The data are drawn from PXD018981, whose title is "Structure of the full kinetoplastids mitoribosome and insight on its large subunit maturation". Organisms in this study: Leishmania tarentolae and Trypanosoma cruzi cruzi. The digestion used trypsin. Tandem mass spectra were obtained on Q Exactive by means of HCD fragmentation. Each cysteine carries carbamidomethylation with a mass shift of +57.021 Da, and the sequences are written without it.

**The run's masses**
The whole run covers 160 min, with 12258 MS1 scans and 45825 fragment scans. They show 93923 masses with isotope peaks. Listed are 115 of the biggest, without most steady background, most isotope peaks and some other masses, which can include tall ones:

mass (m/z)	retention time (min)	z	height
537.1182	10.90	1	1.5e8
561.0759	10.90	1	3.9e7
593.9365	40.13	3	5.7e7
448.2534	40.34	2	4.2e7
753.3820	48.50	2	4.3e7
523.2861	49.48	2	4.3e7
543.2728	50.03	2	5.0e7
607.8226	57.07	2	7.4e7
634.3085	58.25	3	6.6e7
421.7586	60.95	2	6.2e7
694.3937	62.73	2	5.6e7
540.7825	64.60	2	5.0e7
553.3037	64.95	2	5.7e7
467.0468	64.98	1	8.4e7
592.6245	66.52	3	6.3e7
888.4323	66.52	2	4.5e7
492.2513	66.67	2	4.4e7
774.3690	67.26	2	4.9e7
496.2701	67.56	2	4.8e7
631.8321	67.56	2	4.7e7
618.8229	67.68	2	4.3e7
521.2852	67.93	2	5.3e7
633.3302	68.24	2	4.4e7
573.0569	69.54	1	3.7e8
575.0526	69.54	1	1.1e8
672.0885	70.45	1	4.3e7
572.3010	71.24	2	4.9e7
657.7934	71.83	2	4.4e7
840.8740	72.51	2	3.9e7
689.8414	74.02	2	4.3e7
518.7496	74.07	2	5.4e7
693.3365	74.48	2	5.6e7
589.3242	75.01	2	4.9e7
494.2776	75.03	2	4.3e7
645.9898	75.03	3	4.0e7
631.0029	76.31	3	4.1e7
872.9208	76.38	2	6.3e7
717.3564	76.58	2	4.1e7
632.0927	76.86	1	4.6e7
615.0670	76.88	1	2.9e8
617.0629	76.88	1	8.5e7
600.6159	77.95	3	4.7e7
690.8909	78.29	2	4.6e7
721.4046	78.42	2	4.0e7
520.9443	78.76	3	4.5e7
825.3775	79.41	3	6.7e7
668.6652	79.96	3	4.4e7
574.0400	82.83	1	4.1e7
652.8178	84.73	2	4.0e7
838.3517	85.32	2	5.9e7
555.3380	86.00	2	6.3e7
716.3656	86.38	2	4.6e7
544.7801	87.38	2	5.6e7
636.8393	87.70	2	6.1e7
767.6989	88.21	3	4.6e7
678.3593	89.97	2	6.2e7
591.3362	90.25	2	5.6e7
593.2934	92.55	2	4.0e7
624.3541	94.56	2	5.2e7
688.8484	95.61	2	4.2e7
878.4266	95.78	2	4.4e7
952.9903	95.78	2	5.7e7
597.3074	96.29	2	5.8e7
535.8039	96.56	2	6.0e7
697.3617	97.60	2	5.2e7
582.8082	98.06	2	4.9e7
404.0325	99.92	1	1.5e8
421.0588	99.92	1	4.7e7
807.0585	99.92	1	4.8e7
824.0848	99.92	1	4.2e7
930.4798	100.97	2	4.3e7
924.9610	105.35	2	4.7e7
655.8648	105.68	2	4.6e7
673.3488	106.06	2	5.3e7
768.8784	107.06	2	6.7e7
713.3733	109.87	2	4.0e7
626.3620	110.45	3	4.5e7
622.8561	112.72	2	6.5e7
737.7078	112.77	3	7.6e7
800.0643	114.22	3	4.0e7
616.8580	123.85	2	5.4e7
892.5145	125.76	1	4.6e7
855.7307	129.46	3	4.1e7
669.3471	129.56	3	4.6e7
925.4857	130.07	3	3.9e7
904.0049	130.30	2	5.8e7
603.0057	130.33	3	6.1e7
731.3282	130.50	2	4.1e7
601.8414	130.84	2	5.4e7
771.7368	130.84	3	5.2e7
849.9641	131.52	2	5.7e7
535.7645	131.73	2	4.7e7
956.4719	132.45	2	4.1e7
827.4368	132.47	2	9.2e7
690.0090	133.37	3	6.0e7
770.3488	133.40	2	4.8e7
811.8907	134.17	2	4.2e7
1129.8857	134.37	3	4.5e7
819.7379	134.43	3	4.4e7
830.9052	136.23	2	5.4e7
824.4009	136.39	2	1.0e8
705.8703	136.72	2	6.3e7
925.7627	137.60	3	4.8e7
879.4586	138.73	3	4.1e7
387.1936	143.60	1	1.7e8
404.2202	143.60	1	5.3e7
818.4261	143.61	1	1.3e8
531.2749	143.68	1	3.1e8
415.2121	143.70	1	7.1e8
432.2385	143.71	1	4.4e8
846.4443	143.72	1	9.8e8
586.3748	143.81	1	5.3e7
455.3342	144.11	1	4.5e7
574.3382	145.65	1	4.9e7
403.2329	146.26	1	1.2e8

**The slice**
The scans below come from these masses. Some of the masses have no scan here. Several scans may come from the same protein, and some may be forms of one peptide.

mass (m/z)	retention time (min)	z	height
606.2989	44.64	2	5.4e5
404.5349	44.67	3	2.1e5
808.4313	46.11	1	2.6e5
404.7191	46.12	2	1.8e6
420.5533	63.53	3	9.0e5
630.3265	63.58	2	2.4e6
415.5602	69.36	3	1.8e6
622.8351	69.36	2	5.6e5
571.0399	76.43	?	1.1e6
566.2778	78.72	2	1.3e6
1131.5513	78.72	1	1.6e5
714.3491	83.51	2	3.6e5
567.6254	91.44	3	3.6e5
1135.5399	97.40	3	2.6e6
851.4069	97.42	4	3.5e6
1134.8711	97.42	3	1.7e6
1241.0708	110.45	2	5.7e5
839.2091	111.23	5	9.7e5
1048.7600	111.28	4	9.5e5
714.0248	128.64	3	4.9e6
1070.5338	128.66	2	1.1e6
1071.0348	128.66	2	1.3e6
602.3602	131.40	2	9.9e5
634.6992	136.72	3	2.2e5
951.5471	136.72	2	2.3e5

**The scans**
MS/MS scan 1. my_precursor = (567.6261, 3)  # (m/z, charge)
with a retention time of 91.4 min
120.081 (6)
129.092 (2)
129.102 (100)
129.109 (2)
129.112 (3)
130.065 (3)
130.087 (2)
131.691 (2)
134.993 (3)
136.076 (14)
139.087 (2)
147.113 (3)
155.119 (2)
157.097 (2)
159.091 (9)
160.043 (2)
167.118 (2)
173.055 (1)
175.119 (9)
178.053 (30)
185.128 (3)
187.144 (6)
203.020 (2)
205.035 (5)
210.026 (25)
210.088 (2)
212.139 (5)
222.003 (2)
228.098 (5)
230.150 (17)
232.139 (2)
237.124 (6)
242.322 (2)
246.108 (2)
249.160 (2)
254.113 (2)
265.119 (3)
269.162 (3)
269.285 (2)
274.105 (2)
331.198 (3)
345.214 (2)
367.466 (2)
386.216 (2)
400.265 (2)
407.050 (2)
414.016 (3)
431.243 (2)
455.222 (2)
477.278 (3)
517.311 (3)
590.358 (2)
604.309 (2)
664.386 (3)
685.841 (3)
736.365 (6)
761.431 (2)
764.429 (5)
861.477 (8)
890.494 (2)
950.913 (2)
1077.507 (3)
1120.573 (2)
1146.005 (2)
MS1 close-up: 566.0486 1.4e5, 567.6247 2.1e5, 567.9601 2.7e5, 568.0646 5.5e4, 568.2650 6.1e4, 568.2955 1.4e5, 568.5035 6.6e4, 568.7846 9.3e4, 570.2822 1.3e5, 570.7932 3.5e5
Best candidate: TKTYLDDAERLYGR - 0.90
Protein: Uncharacterized protein (LtaPh_2808600, A0A640KKI8)
Peak identities: 129.112: immonium R, 136.076: immonium Y, 157.097: b3-H2O^2+, 175.119: y1, 212.139: b2-H2O, 230.150: b2, 232.139: y2, 331.198: b3, 604.309: y10^2+, 664.386: y5, 685.841: y11^2+, 736.365: y12^2+, 1077.507: y9-NH3

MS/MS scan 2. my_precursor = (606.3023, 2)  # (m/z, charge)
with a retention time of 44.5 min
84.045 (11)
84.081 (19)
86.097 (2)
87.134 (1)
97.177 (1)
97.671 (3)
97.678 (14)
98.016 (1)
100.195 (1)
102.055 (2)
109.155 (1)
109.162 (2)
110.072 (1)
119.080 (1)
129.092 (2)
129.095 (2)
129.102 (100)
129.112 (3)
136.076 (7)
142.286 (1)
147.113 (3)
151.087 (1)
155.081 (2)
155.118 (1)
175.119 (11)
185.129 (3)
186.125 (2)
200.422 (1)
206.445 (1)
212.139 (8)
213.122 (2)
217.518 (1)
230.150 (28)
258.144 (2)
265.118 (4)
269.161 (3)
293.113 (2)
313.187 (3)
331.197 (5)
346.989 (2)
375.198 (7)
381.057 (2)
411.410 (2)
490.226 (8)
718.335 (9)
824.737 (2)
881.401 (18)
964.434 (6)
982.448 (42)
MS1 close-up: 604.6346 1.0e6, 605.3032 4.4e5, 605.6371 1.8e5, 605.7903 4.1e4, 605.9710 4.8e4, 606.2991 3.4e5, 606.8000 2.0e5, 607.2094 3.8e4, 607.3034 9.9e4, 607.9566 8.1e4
Relative to scan 1, the neutral mass is about 489.27 Da lighter. The peaks in common include scan 1's b2, b3 and y1.
Best candidate: TKTYLDDAER - 0.90
Protein: Uncharacterized protein (LtaPh_2808600, A0A640KKI8)
Peak identities: 84.045: immonium E-H2O, 84.081: immonium K-NH3, 86.097: immonium L/I, 102.055: immonium E, 129.112: immonium R, 136.076: immonium Y, 175.119: y1, 212.139: b2-H2O, 213.122: b2-NH3, 230.150: b2, 265.118: internal TY, 313.187: b3-H2O, 331.197: b3, 375.198: y3, 490.226: y4, 718.335: y6, 881.401: y7, 964.434: y8-H2O, 982.448: y8

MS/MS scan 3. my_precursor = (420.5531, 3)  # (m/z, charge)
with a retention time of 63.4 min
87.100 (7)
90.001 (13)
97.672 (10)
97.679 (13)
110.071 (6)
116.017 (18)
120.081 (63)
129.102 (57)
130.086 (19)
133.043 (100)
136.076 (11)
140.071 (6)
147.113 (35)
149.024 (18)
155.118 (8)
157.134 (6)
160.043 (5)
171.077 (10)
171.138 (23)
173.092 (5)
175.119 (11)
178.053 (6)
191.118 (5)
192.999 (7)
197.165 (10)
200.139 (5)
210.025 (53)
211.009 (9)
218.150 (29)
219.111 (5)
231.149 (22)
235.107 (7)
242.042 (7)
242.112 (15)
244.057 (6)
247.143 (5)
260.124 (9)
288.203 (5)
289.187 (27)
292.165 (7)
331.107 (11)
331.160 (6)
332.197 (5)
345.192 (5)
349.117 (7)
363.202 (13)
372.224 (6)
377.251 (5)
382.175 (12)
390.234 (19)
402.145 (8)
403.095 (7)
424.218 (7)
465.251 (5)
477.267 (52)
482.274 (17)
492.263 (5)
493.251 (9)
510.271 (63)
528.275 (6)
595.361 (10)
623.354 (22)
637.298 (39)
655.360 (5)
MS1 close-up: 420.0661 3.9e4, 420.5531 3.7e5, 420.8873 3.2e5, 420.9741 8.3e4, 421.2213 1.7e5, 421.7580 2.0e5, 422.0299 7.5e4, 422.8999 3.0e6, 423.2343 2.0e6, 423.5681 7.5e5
Best candidate: KYAFLCSTAAK - 0.99
Protein: Uncharacterized protein (LtaPh_2808600, A0A640KKI8)
Peak identities: 120.081: immonium F, 129.102: y1-H2O, 130.086: y1-NH3, 133.043: immonium C(cam), 136.076: immonium Y, 147.113: y1, 173.092: internal TA, 191.118: internal AF-CO, 200.139: y2-H2O, 218.150: y2, 219.111: internal AF, 235.107: internal YA, 242.112: internal STA-H2O, 260.124: internal STA, 289.187: y3, 292.165: b2, 331.107: internal CST-H2O, 331.160: internal STAA, 332.197: internal AFL, 345.192: b3-H2O, 349.117: internal CST, 363.202: b3, 372.224: y4-H2O, 382.175: internal YAF, 390.234: y4, 477.267: y5, 482.274: a4, 492.263: b4-H2O, 510.271: b4, 595.361: a5, 623.354: b5, 637.298: y6

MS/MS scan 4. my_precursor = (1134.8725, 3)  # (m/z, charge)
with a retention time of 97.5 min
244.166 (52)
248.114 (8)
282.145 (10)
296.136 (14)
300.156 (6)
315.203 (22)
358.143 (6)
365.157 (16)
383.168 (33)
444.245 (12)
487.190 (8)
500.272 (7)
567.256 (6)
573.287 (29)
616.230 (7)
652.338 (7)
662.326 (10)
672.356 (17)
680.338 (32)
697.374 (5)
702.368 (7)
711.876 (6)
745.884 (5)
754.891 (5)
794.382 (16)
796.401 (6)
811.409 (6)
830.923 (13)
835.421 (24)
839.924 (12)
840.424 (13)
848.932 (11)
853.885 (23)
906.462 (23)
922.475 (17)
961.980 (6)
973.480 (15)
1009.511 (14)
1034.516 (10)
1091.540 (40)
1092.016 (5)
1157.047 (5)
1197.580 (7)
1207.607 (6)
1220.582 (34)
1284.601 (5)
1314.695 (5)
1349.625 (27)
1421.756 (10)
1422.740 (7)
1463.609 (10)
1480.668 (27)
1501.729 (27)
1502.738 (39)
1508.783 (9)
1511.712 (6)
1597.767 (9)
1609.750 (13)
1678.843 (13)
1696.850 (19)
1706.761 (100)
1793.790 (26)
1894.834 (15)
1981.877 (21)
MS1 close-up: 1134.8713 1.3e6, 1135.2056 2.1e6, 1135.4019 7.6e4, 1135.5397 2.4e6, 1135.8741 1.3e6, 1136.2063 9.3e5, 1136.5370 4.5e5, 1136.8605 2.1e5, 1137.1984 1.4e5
Best candidate: HASSPSINKSPTTLSTSPEMEEGQAYVEEAPK - 0.99
Protein: Uncharacterized protein (LtaPh_2808600, A0A640KKI8)
Peak identities: 244.166: y2, 282.145: internal PTT-H2O, 296.136: b3, 300.156: internal PTT, 315.203: y3, 358.143: internal PEM, 365.157: b4-H2O, 383.168: b4, 444.245: y4, 487.190: internal PEME, 500.272: internal PTTLS, 567.256: b6, 573.287: y5, 616.230: internal PEMEE, 652.338: a7, 662.326: b7-H2O, 672.356: y6, 680.338: b7, 702.368: b14-H2O^2+, 745.884: b15-H2O^2+, 754.891: b15^2+, 794.382: b8, 796.401: b16-H2O^2+, 835.421: y7, 839.924: b17-H2O^2+, 840.424: b17-NH3^2+, 848.932: b17^2+, 853.885: y15^2+, 906.462: y8, 922.475: b9, 961.980: b19^2+, 1009.511: b10, 1034.516: y9, 1091.540: y10, 1092.016: b21^2+, 1207.607: b12, 1220.582: y11, 1284.601: b25^2+, 1349.625: y12, 1421.756: b14, 1480.668: y13, 1501.729: y28-H2O^2+, 1508.783: b15, 1597.767: y30^2+, 1678.843: b17-H2O, 1696.850: b17, 1706.761: y15, 1793.790: y16, 1894.834: y17, 1981.877: y18

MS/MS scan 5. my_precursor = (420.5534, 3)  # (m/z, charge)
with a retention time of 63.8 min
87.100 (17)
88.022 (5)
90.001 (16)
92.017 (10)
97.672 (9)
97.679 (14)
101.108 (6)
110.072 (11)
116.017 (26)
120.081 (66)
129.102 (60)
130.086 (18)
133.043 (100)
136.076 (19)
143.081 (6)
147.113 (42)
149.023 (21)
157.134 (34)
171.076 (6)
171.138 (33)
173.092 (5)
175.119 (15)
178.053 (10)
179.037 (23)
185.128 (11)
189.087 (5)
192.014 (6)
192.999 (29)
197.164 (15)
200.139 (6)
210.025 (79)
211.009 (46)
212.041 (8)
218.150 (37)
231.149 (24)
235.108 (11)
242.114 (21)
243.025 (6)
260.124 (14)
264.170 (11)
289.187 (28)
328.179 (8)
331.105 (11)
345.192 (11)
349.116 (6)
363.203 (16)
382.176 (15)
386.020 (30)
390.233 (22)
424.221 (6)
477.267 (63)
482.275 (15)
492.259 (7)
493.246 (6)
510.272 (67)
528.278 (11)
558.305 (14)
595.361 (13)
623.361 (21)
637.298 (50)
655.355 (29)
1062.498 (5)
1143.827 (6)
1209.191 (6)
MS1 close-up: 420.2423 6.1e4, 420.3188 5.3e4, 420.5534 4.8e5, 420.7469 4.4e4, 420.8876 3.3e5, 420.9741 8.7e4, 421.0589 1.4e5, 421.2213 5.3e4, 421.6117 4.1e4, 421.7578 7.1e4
Same precursor as scan 3 and at about the same time. Recurring here: scan 3's b4, b5, y1, y2, y3, y4, y5 and y6.
Best candidate: KYAFLCSTAAK - 0.99
Protein: Uncharacterized protein (LtaPh_2808600, A0A640KKI8)
Peak identities: 101.108: a1, 120.081: immonium F, 129.102: y1-H2O, 130.086: y1-NH3, 133.043: immonium C(cam), 136.076: immonium Y, 147.113: y1, 200.139: y2-H2O, 218.150: y2, 242.114: internal STA-H2O, 260.124: internal STA, 264.170: a2, 289.187: y3, 331.105: internal CST-H2O, 345.192: b3-H2O, 349.116: internal CST, 363.203: b3, 382.176: internal YAF, 390.233: y4, 477.267: y5, 482.275: a4, 492.259: b4-H2O, 493.246: b4-NH3, 510.272: b4, 595.361: a5, 623.361: b5, 637.298: y6

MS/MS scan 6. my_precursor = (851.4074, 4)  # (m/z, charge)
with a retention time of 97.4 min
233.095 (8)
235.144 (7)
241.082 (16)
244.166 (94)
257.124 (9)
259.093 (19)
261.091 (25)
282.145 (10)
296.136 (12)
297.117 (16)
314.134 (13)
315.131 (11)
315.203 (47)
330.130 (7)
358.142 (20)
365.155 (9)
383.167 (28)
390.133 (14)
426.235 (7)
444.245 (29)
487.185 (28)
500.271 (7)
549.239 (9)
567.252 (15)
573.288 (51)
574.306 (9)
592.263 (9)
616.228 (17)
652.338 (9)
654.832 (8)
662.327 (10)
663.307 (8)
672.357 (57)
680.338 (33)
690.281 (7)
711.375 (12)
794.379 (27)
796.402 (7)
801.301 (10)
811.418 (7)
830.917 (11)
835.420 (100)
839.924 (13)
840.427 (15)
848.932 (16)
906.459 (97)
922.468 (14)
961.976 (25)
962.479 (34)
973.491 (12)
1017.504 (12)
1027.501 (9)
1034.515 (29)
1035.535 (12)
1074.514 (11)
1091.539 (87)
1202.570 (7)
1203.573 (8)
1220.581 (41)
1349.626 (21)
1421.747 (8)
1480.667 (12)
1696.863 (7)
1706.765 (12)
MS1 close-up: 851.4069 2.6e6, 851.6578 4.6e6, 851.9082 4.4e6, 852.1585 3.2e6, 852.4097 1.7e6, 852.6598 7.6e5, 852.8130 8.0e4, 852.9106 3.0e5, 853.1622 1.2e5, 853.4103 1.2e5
Same neutral mass as scan 4, at another charge and at about the same time. Recurring here: scan 4's y7, y8, y9, y10, y11, y12, y13 and y15.
Best candidate: HASSPSINKSPTTLSTSPEMEEGQAYVEEAPK - 0.99
Protein: Uncharacterized protein (LtaPh_2808600, A0A640KKI8)
Peak identities: 233.095: internal EM-CO, 241.082: internal EE-H2O, 244.166: y2, 257.124: internal GQA, 259.093: internal EE, 261.091: internal EM, 296.136: b3, 297.117: internal EGQ-H2O, 314.134: internal SPE, 315.131: internal EGQ, 315.203: y3, 330.130: internal EEA, 358.142: internal PEM, 365.155: b4-H2O, 383.167: b4, 390.133: internal EME, 426.235: y4-H2O, 444.245: y4, 487.185: internal PEME, 500.271: internal PTTLS, 549.239: b6-H2O, 567.252: b6, 573.288: y5, 616.228: internal PEMEE, 652.338: a7, 654.832: b13^2+, 662.327: b7-H2O, 672.357: y6, 680.338: b7, 711.375: b14^2+, 794.379: b8, 796.402: b16-H2O^2+, 835.420: y7, 839.924: b17-H2O^2+, 840.427: b17-H2O^2+ isotope, 848.932: b17^2+, 906.459: y8, 922.468: b9, 961.976: b19^2+, 962.479: b19^2+ isotope, 1027.501: b20^2+, 1034.515: y9, 1074.514: y10-NH3, 1091.539: y10, 1202.570: y11-H2O, 1203.573: y11-H2O isotope, 1220.581: y11, 1349.626: y12, 1421.747: b14, 1480.667: y13, 1696.863: b17, 1706.765: y15

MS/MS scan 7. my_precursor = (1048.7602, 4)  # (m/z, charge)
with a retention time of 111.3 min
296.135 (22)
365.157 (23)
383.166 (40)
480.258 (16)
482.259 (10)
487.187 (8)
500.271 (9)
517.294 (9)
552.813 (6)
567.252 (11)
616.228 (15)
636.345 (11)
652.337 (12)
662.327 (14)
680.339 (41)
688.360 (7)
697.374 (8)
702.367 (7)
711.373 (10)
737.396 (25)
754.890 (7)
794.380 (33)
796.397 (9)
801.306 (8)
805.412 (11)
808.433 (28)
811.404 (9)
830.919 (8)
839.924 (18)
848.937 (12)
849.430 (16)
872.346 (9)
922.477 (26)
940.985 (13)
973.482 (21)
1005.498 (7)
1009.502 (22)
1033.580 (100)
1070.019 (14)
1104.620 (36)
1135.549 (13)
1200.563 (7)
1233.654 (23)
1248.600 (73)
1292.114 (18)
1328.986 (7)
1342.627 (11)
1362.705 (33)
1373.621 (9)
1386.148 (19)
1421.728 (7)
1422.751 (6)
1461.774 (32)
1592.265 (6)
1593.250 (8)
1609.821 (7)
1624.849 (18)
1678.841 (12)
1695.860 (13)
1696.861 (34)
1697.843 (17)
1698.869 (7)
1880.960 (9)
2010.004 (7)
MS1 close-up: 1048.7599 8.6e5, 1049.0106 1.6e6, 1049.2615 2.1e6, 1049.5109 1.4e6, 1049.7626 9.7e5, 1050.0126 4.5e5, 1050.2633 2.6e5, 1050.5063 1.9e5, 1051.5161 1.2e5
Compared with scan 6, this peptide measures about 789.41 Da heavier. Shared peaks include that scan's b6, b7, b8, b9, b14, b14^2+, b17 and b17^2+. Moved by the same mass: that scan's y2 to 1033.580 (y10 here), y3 to 1104.620 (y11 here), y4 to 1233.654 (y12 here), y5 to 1362.705 (y13 here), y6 to 1461.774 (y14 here).
Best candidate: HASSPSINKSPTTLSTSPEMEEGQAYVEEAPKATGVSFAR - 0.99
Protein: Uncharacterized protein (LtaPh_2808600, A0A640KKI8)
Peak identities: 296.135: b3, 365.157: b4-H2O, 383.166: b4, 480.258: y4, 487.187: internal PEME, 500.271: internal PTTLS, 517.294: y10^2+, 552.813: y11^2+, 567.252: b6, 616.228: internal PEMEE, 636.345: y6, 662.327: b7-H2O, 680.339: b7, 702.367: b14-H2O^2+, 711.373: b14^2+, 737.396: y7, 754.890: b15^2+, 794.380: b8, 796.397: b16-H2O^2+, 805.412: b16^2+, 808.433: y8, 839.924: b17-H2O^2+, 848.937: b17^2+, 922.477: b9, 940.985: y18^2+, 1005.498: y19^2+, 1009.502: b10, 1033.580: y10, 1070.019: y20^2+, 1104.620: y11, 1135.549: y21^2+, 1233.654: y12, 1248.600: y23^2+, 1292.114: y24^2+, 1342.627: y25^2+, 1362.705: y13, 1386.148: y26^2+, 1421.728: b14, 1461.774: y14, 1592.265: y30^2+, 1609.821: b16, 1624.849: y15, 1678.841: b17-H2O, 1695.860: y16, 1696.861: b17, 1880.960: y18, 2010.004: y19

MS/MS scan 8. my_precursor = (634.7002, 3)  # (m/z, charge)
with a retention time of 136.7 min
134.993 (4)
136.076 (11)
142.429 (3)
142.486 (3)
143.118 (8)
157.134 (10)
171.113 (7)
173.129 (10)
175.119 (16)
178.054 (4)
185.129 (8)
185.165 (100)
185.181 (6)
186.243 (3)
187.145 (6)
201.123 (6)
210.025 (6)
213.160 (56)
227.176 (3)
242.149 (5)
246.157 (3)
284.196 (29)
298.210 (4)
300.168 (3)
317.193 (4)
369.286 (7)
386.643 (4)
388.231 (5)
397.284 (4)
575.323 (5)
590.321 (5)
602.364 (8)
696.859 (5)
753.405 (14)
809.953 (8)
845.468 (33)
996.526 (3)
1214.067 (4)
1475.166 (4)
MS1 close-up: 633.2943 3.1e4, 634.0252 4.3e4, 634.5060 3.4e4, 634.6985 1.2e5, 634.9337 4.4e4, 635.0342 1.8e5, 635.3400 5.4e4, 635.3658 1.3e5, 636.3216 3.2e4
Best candidate: LVAILQDYLRDTLAAAR - 0.99
Protein: Uncharacterized protein (LtaPh_2808600, A0A640KKI8)
Peak identities: 136.076: immonium Y, 143.118: internal VA-CO, 157.134: internal AI-CO, 171.113: internal VA, 175.119: y1, 185.129: internal AI, 185.165: a2, 213.160: b2, 227.176: internal IL, 242.149: internal LQ, 246.157: y2, 284.196: b3, 300.168: y3-NH3, 317.193: y3, 369.286: a4, 388.231: y4, 397.284: b4, 575.323: y10^2+, 602.364: y6, 696.859: y12^2+, 753.405: y13^2+, 809.953: y14^2+, 845.468: y15^2+

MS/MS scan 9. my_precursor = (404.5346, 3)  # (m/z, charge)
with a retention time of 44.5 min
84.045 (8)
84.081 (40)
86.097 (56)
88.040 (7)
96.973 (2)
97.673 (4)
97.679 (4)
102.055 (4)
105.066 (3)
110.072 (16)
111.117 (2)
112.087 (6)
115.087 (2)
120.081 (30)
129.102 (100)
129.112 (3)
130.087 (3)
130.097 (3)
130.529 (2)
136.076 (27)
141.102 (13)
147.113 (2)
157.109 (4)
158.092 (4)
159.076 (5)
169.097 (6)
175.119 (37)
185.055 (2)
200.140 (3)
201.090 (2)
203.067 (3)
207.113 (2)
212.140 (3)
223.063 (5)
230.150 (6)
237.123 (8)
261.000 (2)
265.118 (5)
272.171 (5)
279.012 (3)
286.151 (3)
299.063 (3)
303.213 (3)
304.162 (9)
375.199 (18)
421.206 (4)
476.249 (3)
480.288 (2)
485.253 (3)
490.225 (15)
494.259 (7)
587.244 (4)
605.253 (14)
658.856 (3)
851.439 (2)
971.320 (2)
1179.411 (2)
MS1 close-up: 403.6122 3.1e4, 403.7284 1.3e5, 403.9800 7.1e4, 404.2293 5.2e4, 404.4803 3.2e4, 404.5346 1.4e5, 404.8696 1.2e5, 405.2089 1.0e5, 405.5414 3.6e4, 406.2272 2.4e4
Same neutral mass as scan 2, in a different charge state and at about the same time. Recurring here: that scan's b2, y1, y3 and y4.
Best candidate: TKTYLDDAER - 0.99
Protein: Uncharacterized protein (LtaPh_2808600, A0A640KKI8)
Peak identities: 84.045: immonium E-H2O, 84.081: immonium K-NH3, 86.097: immonium L/I, 88.040: immonium D, 102.055: immonium E, 112.087: immonium R-NH3, 129.112: immonium R, 136.076: immonium Y, 157.109: y1-H2O, 158.092: y1-NH3, 175.119: y1, 212.140: b2-H2O, 230.150: b2, 286.151: y2-H2O, 304.162: y2, 375.199: y3, 476.249: b4-H2O, 490.225: y4, 494.259: b4, 587.244: y5-H2O, 605.253: y5

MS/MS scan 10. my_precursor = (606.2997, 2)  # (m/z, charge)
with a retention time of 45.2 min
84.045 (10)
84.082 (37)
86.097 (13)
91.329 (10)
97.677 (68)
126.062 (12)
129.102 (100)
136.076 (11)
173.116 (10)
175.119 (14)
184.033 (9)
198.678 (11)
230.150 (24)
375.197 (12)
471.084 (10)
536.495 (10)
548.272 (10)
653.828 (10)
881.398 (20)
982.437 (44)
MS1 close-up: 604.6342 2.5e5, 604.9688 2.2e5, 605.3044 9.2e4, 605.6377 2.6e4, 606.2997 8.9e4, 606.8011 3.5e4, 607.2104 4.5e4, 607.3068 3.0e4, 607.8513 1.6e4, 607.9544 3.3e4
The same neutral mass as scan 9, at another charge. Recurring here: that scan's b2, y1 and y3.
Best candidate: TKTYLDDAER - 0.90
Protein: Uncharacterized protein (LtaPh_2808600, A0A640KKI8)
Peak identities: 84.045: immonium E-H2O, 84.082: immonium K-NH3, 86.097: immonium L/I, 136.076: immonium Y, 175.119: y1, 230.150: b2, 375.197: y3, 881.398: y7, 982.437: y8

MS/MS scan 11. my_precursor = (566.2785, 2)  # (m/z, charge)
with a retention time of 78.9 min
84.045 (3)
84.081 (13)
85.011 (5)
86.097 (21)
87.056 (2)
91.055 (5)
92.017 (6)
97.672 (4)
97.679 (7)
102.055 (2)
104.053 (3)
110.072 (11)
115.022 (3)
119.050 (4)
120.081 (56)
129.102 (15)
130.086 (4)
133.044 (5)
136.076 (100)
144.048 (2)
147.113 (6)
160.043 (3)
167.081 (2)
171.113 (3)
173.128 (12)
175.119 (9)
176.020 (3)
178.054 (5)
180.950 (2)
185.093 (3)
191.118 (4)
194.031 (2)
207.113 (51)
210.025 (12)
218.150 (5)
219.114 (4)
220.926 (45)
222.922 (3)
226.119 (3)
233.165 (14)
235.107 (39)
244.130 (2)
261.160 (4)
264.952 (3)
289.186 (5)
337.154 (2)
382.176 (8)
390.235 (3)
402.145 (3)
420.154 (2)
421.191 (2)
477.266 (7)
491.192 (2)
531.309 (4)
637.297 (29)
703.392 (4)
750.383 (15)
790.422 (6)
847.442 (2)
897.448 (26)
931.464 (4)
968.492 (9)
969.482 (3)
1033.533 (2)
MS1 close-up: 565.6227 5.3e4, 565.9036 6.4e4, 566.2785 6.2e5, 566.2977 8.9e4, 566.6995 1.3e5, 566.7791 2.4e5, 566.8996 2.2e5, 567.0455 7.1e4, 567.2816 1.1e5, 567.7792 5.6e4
Against scan 3, this peptide measures about 128.10 Da lighter. The peaks in common include that scan's y1, y2, y3, y4, y5 and y6. Shifted by that mass: scan 3's b3 to 235.107 (b2 here), b4 to 382.176 (b3 here).
Best candidate: YAFLCSTAAK - 0.99
Protein: Uncharacterized protein (LtaPh_2808600, A0A640KKI8)
Peak identities: 84.081: immonium K-NH3, 86.097: immonium L/I, 120.081: immonium F, 129.102: y1-H2O, 130.086: y1-NH3, 133.044: immonium C(cam), 136.076: immonium Y, 147.113: y1, 191.118: internal AF-CO, 207.113: a2, 218.150: y2, 219.114: internal AF, 226.119: internal TAA-H2O, 233.165: internal FL-CO, 235.107: b2, 244.130: internal TAA, 261.160: internal FL, 289.186: y3, 382.176: b3, 390.235: y4, 420.154: internal CSTA, 421.191: internal FLC, 477.266: y5, 637.297: y6, 750.383: y7, 897.448: y8, 968.492: y9

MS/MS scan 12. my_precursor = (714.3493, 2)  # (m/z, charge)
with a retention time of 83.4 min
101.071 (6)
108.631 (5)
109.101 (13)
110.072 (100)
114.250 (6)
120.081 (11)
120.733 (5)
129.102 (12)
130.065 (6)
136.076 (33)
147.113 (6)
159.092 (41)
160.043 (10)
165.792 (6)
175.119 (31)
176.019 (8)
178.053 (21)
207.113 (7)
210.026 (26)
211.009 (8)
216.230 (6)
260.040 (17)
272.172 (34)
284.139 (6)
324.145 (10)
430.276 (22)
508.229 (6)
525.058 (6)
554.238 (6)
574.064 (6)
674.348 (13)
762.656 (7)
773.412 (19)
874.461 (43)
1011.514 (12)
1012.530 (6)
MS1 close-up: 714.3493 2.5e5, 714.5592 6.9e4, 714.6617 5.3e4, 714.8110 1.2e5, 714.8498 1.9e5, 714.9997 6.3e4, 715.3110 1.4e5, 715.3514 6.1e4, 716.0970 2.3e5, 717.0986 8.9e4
Best candidate: ETWHTVEDAALR - 0.99
Protein: Uncharacterized protein (LtaPh_2808600, A0A640KKI8)
Peak identities: 110.072: immonium H, 159.092: immonium W, 175.119: y1, 324.145: internal WH, 430.276: y4, 554.238: b4, 674.348: y6, 773.412: y7, 874.461: y8, 1011.514: y9

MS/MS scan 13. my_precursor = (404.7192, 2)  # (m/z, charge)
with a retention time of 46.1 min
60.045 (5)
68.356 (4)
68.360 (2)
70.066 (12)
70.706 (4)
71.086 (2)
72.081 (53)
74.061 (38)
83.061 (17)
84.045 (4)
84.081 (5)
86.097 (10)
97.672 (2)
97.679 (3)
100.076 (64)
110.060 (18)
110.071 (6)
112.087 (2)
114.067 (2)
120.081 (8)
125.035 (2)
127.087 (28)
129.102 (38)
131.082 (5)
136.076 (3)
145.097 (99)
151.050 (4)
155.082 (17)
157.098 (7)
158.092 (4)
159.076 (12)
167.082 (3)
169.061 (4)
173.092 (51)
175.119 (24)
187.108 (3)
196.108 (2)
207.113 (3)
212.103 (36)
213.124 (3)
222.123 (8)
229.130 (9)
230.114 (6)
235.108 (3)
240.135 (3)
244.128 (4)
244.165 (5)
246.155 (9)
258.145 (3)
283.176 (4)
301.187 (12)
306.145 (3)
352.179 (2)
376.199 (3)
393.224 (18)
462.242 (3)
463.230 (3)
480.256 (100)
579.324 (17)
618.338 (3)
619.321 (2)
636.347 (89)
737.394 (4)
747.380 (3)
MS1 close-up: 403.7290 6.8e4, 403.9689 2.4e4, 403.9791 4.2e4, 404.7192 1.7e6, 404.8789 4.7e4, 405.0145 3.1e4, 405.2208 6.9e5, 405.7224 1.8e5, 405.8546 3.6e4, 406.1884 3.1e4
Compared with scan 7, the neutral mass is about 3383.59 Da lighter. Shared peaks include that scan's y4, y6 and y7.
Best candidate: ATGVSFAR - 0.99
Protein: Uncharacterized protein (LtaPh_2808600, A0A640KKI8)
Peak identities: 60.045: immonium S, 72.081: immonium V, 74.061: immonium T, 112.087: immonium R-NH3, 120.081: immonium F, 129.102: internal GV-CO, 131.082: internal TG-CO, 145.097: a2, 155.082: b2-H2O, 157.098: internal GV, 158.092: y1-NH3, 159.076: internal TG, 173.092: b2, 175.119: y1, 187.108: internal VS, 207.113: internal SF-CO, 212.103: b3-H2O, 229.130: y2-NH3, 230.114: b3, 235.108: internal SF, 240.135: internal TGV-H2O, 244.128: internal GVS, 246.155: y2, 258.145: internal TGV, 306.145: internal SFA, 376.199: y3-NH3, 393.224: y3, 462.242: y4-H2O, 463.230: y4-NH3, 480.256: y4, 579.324: y5, 618.338: y6-H2O, 619.321: y6-NH3, 636.347: y6, 737.394: y7

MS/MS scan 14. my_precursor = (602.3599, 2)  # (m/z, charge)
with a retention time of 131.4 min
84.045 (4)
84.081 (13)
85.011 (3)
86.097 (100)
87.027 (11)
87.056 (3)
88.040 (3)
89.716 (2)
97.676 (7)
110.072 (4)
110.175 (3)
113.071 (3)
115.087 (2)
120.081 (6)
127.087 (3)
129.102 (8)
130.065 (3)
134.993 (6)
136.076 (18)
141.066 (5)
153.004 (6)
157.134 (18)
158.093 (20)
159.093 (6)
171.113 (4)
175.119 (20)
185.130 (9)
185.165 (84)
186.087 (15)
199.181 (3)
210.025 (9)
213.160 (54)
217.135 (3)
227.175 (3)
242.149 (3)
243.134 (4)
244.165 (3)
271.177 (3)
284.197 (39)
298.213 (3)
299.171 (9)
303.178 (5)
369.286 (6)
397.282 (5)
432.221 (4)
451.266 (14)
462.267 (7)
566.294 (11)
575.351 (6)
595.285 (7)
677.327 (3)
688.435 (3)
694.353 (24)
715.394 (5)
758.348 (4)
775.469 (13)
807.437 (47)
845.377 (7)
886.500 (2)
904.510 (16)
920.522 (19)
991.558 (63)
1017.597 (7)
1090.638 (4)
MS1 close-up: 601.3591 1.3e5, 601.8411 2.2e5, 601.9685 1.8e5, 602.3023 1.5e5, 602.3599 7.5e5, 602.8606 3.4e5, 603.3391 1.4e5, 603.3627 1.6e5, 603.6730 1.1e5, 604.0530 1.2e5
Relative to scan 8, this peptide measures about 698.37 Da lighter. Shared peaks include that scan's b2, b3, b4 and y1.
Best candidate: LVAILQDYLR - 0.99
Protein: Uncharacterized protein (LtaPh_2808600, A0A640KKI8)
Peak identities: 84.045: immonium Q-NH3, 86.097: immonium L/I, 88.040: immonium D, 136.076: immonium Y, 157.134: internal AI-CO, 158.093: y1-NH3, 171.113: internal VA, 175.119: y1, 185.130: internal AI, 185.165: a2, 199.181: internal IL-CO, 213.160: b2, 227.175: internal IL, 242.149: internal LQ, 271.177: y2-NH3, 284.197: b3, 298.213: internal AIL, 369.286: a4, 397.282: b4, 451.266: y3, 566.294: y4, 677.327: y5-NH3, 694.353: y5, 807.437: y6, 920.522: y7, 991.558: y8
Further peaks fit a co-eluting peptide: NALESLLSVTR [z=2] - 186.087: b2, 299.171: b3, 462.267: y4, 575.351: y5, 688.435: y6, 775.469: y7, 904.510: y8, 1017.597: y9

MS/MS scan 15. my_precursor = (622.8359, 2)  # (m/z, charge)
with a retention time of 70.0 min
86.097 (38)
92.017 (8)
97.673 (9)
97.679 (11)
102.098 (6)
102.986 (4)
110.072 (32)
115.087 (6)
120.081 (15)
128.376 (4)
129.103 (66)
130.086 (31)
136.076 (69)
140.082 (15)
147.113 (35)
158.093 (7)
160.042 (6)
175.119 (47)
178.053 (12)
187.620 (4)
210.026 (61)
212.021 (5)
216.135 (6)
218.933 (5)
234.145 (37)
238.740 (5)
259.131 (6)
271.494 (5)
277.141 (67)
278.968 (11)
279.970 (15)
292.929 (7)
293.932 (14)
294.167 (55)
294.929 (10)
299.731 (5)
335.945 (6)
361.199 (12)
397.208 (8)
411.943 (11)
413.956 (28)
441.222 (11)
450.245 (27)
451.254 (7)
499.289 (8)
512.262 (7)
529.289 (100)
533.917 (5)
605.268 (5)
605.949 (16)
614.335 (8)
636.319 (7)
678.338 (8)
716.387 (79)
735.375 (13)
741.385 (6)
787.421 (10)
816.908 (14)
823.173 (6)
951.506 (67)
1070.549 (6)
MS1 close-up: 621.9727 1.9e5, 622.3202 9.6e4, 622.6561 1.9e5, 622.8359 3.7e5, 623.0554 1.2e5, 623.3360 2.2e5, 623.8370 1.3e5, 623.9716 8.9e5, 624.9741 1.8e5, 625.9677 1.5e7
Best candidate: HRPLPDAPWR - 0.99
Protein: Uncharacterized protein (LtaPh_2808600, A0A640KKI8)
Peak identities: 86.097: immonium L/I, 110.072: immonium H, 158.093: y1-NH3, 175.119: y1, 277.141: b2-NH3, 294.167: b2, 361.199: y2, 397.208: internal LPDA, 441.222: y3-NH3, 512.262: y4-NH3, 529.289: y4, 716.387: b6, 787.421: b7, 951.506: y8, 1070.549: b9

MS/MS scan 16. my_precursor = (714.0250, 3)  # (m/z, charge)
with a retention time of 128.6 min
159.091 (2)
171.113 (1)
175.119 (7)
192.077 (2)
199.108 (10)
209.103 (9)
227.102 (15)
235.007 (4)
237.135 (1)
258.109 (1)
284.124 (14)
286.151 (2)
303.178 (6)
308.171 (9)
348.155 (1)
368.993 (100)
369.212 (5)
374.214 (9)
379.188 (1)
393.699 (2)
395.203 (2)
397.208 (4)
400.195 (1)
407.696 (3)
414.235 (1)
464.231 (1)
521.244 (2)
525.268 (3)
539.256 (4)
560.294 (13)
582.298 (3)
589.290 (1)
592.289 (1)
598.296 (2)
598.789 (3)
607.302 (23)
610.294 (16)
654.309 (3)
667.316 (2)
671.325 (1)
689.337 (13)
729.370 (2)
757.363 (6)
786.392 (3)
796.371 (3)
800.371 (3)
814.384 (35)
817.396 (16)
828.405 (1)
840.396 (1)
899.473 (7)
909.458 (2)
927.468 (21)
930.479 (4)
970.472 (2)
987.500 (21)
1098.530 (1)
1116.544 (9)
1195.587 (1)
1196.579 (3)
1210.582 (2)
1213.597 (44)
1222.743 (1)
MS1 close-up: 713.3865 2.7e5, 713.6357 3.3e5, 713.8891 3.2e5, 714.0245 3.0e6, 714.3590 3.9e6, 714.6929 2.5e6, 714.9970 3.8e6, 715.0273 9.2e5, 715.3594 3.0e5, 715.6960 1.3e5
Best candidate: AHVSSGAFGLPEGLQEWAQR - 0.99
Protein: Uncharacterized protein (LtaPh_2808600, A0A640KKI8)
Peak identities: 159.091: immonium W, 171.113: internal GL, 175.119: y1, 199.108: internal PE-CO, 209.103: b2, 227.102: internal PE, 237.135: internal HV, 258.109: internal QE, 284.124: internal PEG, 286.151: y2-NH3, 303.178: y2, 308.171: b3, 374.214: y3, 379.188: b8^2+, 395.203: b4, 397.208: internal GLPE, 400.195: y6-H2O^2+, 407.696: b9^2+, 521.244: b6-H2O, 525.268: internal PEGLQ, 539.256: b6, 560.294: y4, 582.298: a7, 592.289: b7-H2O, 598.296: y10-H2O^2+, 598.789: y10-NH3^2+, 607.302: y10^2+, 610.294: b7, 654.309: internal PEGLQE, 671.325: y5-H2O, 689.337: y5, 729.370: a8, 757.363: b8, 786.392: a9, 796.371: b9-H2O, 800.371: y6-NH3, 814.384: b9, 817.396: y6, 899.473: a10, 909.458: b10-H2O, 927.468: b10, 930.479: y7, 970.472: y8-NH3, 987.500: y8, 1098.530: y9-H2O, 1116.544: y9, 1195.587: y10-H2O, 1196.579: y10-NH3, 1210.582: b13, 1213.597: y10

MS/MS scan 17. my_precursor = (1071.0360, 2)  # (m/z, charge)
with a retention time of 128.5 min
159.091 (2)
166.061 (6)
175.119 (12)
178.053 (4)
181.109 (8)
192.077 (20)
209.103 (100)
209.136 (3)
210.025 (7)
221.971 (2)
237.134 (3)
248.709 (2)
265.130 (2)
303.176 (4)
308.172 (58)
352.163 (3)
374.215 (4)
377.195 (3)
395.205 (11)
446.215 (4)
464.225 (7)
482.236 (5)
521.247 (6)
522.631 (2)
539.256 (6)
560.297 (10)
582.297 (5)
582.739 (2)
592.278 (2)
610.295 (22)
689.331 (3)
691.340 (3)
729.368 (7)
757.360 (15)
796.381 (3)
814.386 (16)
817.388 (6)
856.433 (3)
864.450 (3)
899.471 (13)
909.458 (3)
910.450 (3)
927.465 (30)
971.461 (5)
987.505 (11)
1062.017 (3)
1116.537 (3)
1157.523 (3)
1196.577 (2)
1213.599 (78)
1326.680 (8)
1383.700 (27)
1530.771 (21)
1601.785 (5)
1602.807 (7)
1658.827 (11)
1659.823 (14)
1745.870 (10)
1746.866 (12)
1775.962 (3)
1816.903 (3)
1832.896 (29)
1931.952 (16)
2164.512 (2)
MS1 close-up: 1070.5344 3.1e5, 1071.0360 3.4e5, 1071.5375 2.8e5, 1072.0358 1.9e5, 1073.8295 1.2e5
Best candidate: AHVSSGAFGLPEGLQEWAQR via the M+1 peak - 0.99
Protein: Uncharacterized protein (LtaPh_2808600, A0A640KKI8)
Peak identities: 159.091: immonium W, 175.119: y1, 181.109: a2, 209.103: b2, 237.134: internal HV, 303.176: y2, 308.172: b3, 374.215: y3, 377.195: b4-H2O, 395.205: b4, 464.225: b5-H2O, 482.236: b5, 521.247: b6-H2O, 539.256: b6, 560.297: y4, 582.297: a7, 592.278: b7-H2O, 610.295: b7, 689.331: y5, 729.368: a8, 757.360: b8, 796.381: b9-H2O, 814.386: b9, 817.388: y6, 899.471: a10, 909.458: b10-H2O, 910.450: b18-H2O^2+, 927.465: b10, 987.505: y8, 1062.017: prec-NH3^2+, 1116.537: y9, 1196.577: y10-NH3, 1213.599: y10, 1326.680: y11, 1383.700: y12, 1530.771: y13, 1601.785: y14, 1658.827: y15, 1659.823: y15 isotope, 1745.870: y16, 1746.866: y16 isotope, 1832.896: y17, 1931.952: y18

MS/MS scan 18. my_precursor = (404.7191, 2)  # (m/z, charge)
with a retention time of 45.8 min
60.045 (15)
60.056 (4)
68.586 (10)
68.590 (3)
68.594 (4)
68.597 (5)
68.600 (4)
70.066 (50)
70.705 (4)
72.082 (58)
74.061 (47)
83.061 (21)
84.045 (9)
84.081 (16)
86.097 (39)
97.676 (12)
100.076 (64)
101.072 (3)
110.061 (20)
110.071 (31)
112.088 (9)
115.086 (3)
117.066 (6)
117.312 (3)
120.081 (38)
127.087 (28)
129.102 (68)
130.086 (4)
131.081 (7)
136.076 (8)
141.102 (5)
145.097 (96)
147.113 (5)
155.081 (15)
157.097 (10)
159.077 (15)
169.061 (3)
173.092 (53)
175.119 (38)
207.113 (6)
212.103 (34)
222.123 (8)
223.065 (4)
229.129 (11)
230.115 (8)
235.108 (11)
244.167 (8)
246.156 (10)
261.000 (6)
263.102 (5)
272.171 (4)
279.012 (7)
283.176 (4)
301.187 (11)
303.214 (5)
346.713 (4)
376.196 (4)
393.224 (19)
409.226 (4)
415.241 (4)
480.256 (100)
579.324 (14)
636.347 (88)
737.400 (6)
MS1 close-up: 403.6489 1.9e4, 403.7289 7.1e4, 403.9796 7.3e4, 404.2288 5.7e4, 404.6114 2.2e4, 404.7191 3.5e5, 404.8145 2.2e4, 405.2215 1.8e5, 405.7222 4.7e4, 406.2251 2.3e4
Same precursor as scan 13 and at about the same time. The peaks in common include that scan's b3, y1, y2, y3, y4, y5, y6 and y7.
Best candidate: ATGVSFAR - 0.99
Protein: Uncharacterized protein (LtaPh_2808600, A0A640KKI8)
Peak identities: 60.045: immonium S, 72.082: immonium V, 74.061: immonium T, 112.088: immonium R-NH3, 120.081: immonium F, 129.102: internal GV-CO, 131.081: internal TG-CO, 145.097: a2, 155.081: b2-H2O, 157.097: internal GV, 159.077: internal TG, 173.092: b2, 175.119: y1, 207.113: internal SF-CO, 212.103: b3-H2O, 229.129: y2-NH3, 230.115: b3, 235.108: internal SF, 246.156: y2, 376.196: y3-NH3, 393.224: y3, 480.256: y4, 579.324: y5, 636.347: y6, 737.400: y7

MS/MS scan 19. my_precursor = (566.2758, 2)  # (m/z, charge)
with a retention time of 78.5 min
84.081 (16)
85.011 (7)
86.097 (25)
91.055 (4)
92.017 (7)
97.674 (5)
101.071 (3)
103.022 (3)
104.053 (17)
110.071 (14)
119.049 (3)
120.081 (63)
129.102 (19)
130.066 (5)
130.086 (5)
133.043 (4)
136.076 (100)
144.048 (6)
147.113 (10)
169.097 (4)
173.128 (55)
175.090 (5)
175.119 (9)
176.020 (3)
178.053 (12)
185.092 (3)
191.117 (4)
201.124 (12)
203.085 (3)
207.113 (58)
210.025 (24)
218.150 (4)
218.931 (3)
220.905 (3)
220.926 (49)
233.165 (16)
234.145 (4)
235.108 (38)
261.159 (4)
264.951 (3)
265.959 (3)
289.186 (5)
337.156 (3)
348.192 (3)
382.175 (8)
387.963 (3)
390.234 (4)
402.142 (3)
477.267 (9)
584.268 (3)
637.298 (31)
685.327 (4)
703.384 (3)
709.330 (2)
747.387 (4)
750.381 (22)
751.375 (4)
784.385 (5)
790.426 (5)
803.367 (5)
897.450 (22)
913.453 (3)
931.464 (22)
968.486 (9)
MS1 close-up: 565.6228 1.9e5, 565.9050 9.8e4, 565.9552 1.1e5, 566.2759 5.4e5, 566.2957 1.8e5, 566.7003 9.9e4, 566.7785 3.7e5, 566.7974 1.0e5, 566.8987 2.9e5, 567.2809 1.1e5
Same precursor as scan 11 and at about the same time. Shared peaks include that scan's y2, y3, y4, y5, y6, y7, y8 and y9.
Best candidate: YAFLCSTAAK - 0.90
Protein: Uncharacterized protein (LtaPh_2808600, A0A640KKI8)
Peak identities: 84.081: immonium K-NH3, 86.097: immonium L/I, 120.081: immonium F, 129.102: y1-H2O, 130.086: y1-NH3, 133.043: immonium C(cam), 136.076: immonium Y, 147.113: y1, 201.124: y2-NH3, 207.113: a2, 218.150: y2, 233.165: internal FL-CO, 235.108: b2, 261.159: internal FL, 289.186: y3, 382.175: b3, 390.234: y4, 477.267: y5, 637.298: y6, 750.381: y7, 897.450: y8, 968.486: y9

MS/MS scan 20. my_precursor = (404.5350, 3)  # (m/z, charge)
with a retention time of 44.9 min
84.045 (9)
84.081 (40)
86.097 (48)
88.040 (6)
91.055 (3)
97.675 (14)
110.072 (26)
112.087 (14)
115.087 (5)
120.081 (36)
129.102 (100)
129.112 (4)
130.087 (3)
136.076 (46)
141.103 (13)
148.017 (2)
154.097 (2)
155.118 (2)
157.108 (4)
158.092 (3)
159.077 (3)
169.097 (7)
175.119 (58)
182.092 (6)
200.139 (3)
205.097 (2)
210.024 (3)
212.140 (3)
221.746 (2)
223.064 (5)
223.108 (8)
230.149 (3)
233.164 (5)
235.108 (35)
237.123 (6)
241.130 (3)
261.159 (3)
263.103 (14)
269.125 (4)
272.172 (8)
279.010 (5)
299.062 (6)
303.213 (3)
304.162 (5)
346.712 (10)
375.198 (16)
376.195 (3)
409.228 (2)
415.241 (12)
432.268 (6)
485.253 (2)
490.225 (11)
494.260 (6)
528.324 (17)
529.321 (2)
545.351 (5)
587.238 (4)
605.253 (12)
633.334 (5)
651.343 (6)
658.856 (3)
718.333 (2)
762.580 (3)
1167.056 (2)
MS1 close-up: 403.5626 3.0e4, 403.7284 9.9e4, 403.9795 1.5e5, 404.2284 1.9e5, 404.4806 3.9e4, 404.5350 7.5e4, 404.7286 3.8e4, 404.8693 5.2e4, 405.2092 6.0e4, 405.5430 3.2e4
The same precursor as scan 9 and at about the same time. The peaks in common include that scan's b2, b4, y1, y2, y3, y4 and y5.
Best candidate: TKTYLDDAER - 0.98
Protein: Uncharacterized protein (LtaPh_2808600, A0A640KKI8)
Peak identities: 84.045: immonium E-H2O, 84.081: immonium K-NH3, 86.097: immonium L/I, 88.040: immonium D, 112.087: immonium R-NH3, 129.112: immonium R, 136.076: immonium Y, 157.108: y1-H2O, 158.092: y1-NH3, 175.119: y1, 212.140: b2-H2O, 230.149: b2, 304.162: y2, 375.198: y3, 490.225: y4, 494.260: b4, 587.238: y5-H2O, 605.253: y5, 718.333: y6

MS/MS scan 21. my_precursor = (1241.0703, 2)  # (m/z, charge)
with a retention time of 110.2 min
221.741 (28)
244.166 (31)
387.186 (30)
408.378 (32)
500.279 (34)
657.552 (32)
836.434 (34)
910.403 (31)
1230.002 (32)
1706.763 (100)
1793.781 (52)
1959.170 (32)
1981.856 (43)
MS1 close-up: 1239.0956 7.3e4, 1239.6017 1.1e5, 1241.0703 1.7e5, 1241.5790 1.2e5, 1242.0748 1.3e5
Relative to scan 4, this peptide measures about 921.47 Da lighter. Recurring here: that scan's y2, y15, y16 and y18. Moved by the same mass: that scan's b14 to 500.279 (b5 here).
Best candidate: SPTTLSTSPEMEEGQAYVEEAPK - 0.60
Protein: Uncharacterized protein (LtaPh_2808600, A0A640KKI8), if the peptide is right
Peak identities: 244.166: y2, 387.186: b4, 500.279: b5, 1706.763: y15, 1793.781: y16, 1981.856: y18

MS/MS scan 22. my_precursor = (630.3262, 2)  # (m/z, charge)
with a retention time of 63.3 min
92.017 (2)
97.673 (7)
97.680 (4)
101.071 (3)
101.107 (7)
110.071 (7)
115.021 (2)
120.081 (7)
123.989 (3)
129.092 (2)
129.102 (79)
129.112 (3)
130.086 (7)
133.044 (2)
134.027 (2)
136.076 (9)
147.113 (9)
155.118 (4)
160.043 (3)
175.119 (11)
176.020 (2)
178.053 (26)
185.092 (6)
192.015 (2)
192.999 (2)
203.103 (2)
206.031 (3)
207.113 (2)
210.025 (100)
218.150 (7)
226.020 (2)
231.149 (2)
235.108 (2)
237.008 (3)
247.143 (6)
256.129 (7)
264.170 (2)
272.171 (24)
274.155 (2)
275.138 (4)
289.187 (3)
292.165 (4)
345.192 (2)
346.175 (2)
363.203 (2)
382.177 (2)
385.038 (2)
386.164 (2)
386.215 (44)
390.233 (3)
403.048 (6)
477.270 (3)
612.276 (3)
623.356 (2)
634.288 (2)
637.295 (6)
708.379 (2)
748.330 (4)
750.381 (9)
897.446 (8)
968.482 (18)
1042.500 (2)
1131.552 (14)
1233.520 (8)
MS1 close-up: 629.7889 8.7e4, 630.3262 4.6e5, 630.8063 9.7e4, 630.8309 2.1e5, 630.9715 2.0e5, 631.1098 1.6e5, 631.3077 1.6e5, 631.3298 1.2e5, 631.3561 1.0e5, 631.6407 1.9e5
Same neutral mass as scan 3, at another charge and at about the same time. Shared peaks include that scan's b3, b5, y1, y2, y3, y4, y5 and y6.
Best candidate: KYAFLCSTAAK - 0.99
Protein: Uncharacterized protein (LtaPh_2808600, A0A640KKI8)
Peak identities: 101.107: a1, 120.081: immonium F, 129.102: y1-H2O, 130.086: y1-NH3, 133.044: immonium C(cam), 136.076: immonium Y, 147.113: y1, 218.150: y2, 264.170: a2, 274.155: b2-H2O, 275.138: b2-NH3, 289.187: y3, 292.165: b2, 345.192: b3-H2O, 346.175: b3-NH3, 363.203: b3, 382.177: internal YAF, 390.233: y4, 477.270: y5, 623.356: b5, 637.295: y6, 750.381: y7, 897.446: y8, 968.482: y9, 1042.500: b9, 1131.552: y10

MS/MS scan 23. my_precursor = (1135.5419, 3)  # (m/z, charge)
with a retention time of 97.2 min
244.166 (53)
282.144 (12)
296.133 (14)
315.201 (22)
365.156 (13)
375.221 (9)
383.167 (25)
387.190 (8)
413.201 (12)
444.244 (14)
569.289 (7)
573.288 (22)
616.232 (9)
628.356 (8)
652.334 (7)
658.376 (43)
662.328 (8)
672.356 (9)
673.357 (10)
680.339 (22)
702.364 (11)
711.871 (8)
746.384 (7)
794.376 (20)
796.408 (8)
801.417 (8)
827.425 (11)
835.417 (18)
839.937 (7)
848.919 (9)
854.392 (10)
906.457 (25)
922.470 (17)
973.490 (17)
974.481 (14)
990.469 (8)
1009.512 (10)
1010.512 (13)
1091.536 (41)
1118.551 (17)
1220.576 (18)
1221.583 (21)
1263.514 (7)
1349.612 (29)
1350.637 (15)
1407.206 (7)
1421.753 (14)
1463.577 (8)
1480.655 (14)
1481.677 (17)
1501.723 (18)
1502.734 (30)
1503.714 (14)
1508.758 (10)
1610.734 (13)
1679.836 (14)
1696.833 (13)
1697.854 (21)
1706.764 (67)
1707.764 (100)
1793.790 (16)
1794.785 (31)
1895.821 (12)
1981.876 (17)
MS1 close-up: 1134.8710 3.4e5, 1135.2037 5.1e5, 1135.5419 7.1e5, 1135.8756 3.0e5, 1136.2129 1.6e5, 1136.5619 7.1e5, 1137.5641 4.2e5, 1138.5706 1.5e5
Best candidate: HASSPSINKSPTTLSTSPEMEEGQAYVEEAPK via the M+2 peak - 0.99
Protein: Uncharacterized protein (LtaPh_2808600, A0A640KKI8)
Peak identities: 244.166: y2, 296.133: b3, 315.201: y3, 365.156: b4-H2O, 383.167: b4, 444.244: y4, 573.288: y5, 662.328: b7-H2O, 672.356: y6, 673.357: y6 isotope, 680.339: b7, 702.364: b14-H2O^2+, 746.384: b15-NH3^2+, 794.376: b8, 796.408: b16-H2O^2+, 835.417: y7, 839.937: b17-H2O^2+, 848.919: b17^2+, 906.457: y8, 922.470: b9, 1009.512: b10, 1010.512: b10 isotope, 1091.536: y10, 1220.576: y11, 1221.583: y11 isotope, 1349.612: y12, 1421.753: b14, 1480.655: y13, 1501.723: y28-H2O^2+, 1508.758: b15, 1679.836: b17-NH3, 1696.833: b17, 1706.764: y15, 1707.764: y15 isotope, 1793.790: y16, 1794.785: y16 isotope, 1981.876: y18

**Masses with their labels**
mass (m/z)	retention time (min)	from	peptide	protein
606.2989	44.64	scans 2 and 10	TKTYLDDAER	Uncharacterized protein (A0A640KKI8)
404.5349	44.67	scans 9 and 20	TKTYLDDAER	Uncharacterized protein (A0A640KKI8)
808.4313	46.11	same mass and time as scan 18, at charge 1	ATGVSFAR	Uncharacterized protein (A0A640KKI8)
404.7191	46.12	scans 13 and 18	ATGVSFAR	Uncharacterized protein (A0A640KKI8)
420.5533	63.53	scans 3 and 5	KYAFLCSTAAK	Uncharacterized protein (A0A640KKI8)
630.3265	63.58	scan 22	KYAFLCSTAAK	Uncharacterized protein (A0A640KKI8)
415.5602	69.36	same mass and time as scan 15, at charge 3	HRPLPDAPWR	Uncharacterized protein (A0A640KKI8)
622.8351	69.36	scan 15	HRPLPDAPWR	Uncharacterized protein (A0A640KKI8)
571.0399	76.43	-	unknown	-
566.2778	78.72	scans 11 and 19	YAFLCSTAAK	Uncharacterized protein (A0A640KKI8)
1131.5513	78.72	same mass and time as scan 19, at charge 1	YAFLCSTAAK	Uncharacterized protein (A0A640KKI8)
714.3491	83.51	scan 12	ETWHTVEDAALR	Uncharacterized protein (A0A640KKI8)
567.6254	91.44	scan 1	TKTYLDDAERLYGR	Uncharacterized protein (A0A640KKI8)
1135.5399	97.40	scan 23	HASSPSINKSPTTLSTSPEMEEGQAYVEEAPK via the M+2 peak	Uncharacterized protein (A0A640KKI8)
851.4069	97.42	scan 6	HASSPSINKSPTTLSTSPEMEEGQAYVEEAPK	Uncharacterized protein (A0A640KKI8)
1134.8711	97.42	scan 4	HASSPSINKSPTTLSTSPEMEEGQAYVEEAPK	Uncharacterized protein (A0A640KKI8)
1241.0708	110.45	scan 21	SPTTLSTSPEMEEGQAYVEEAPK (uncertain)	Uncharacterized protein (A0A640KKI8), if the peptide is right
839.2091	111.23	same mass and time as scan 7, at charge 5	HASSPSINKSPTTLSTSPEMEEGQAYVEEAPKATGVSFAR	Uncharacterized protein (A0A640KKI8)
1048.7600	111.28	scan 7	HASSPSINKSPTTLSTSPEMEEGQAYVEEAPKATGVSFAR	Uncharacterized protein (A0A640KKI8)
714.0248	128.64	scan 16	AHVSSGAFGLPEGLQEWAQR	Uncharacterized protein (A0A640KKI8)
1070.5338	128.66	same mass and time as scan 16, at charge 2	AHVSSGAFGLPEGLQEWAQR	Uncharacterized protein (A0A640KKI8)
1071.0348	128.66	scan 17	AHVSSGAFGLPEGLQEWAQR via the M+1 peak	Uncharacterized protein (A0A640KKI8)
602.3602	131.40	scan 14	LVAILQDYLR	Uncharacterized protein (A0A640KKI8)
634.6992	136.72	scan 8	LVAILQDYLRDTLAAAR	Uncharacterized protein (A0A640KKI8)
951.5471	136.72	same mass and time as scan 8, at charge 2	LVAILQDYLRDTLAAAR	Uncharacterized protein (A0A640KKI8)

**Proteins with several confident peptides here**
- Scans 1, 2, 3, 4, 5, 6, 7, 8, 9, 10, 11, 12, 13, 14, 15, 16, 17, 18, 19, 20, 22 and 23: 12 peptides of Uncharacterized protein (LtaPh_2808600, A0A640KKI8). These scans cover residues 93-102, 106-119, 121-132, 135-151, 159-169, 173-192 and 197-236 of its 496 residues. Scan 21 may belong here too.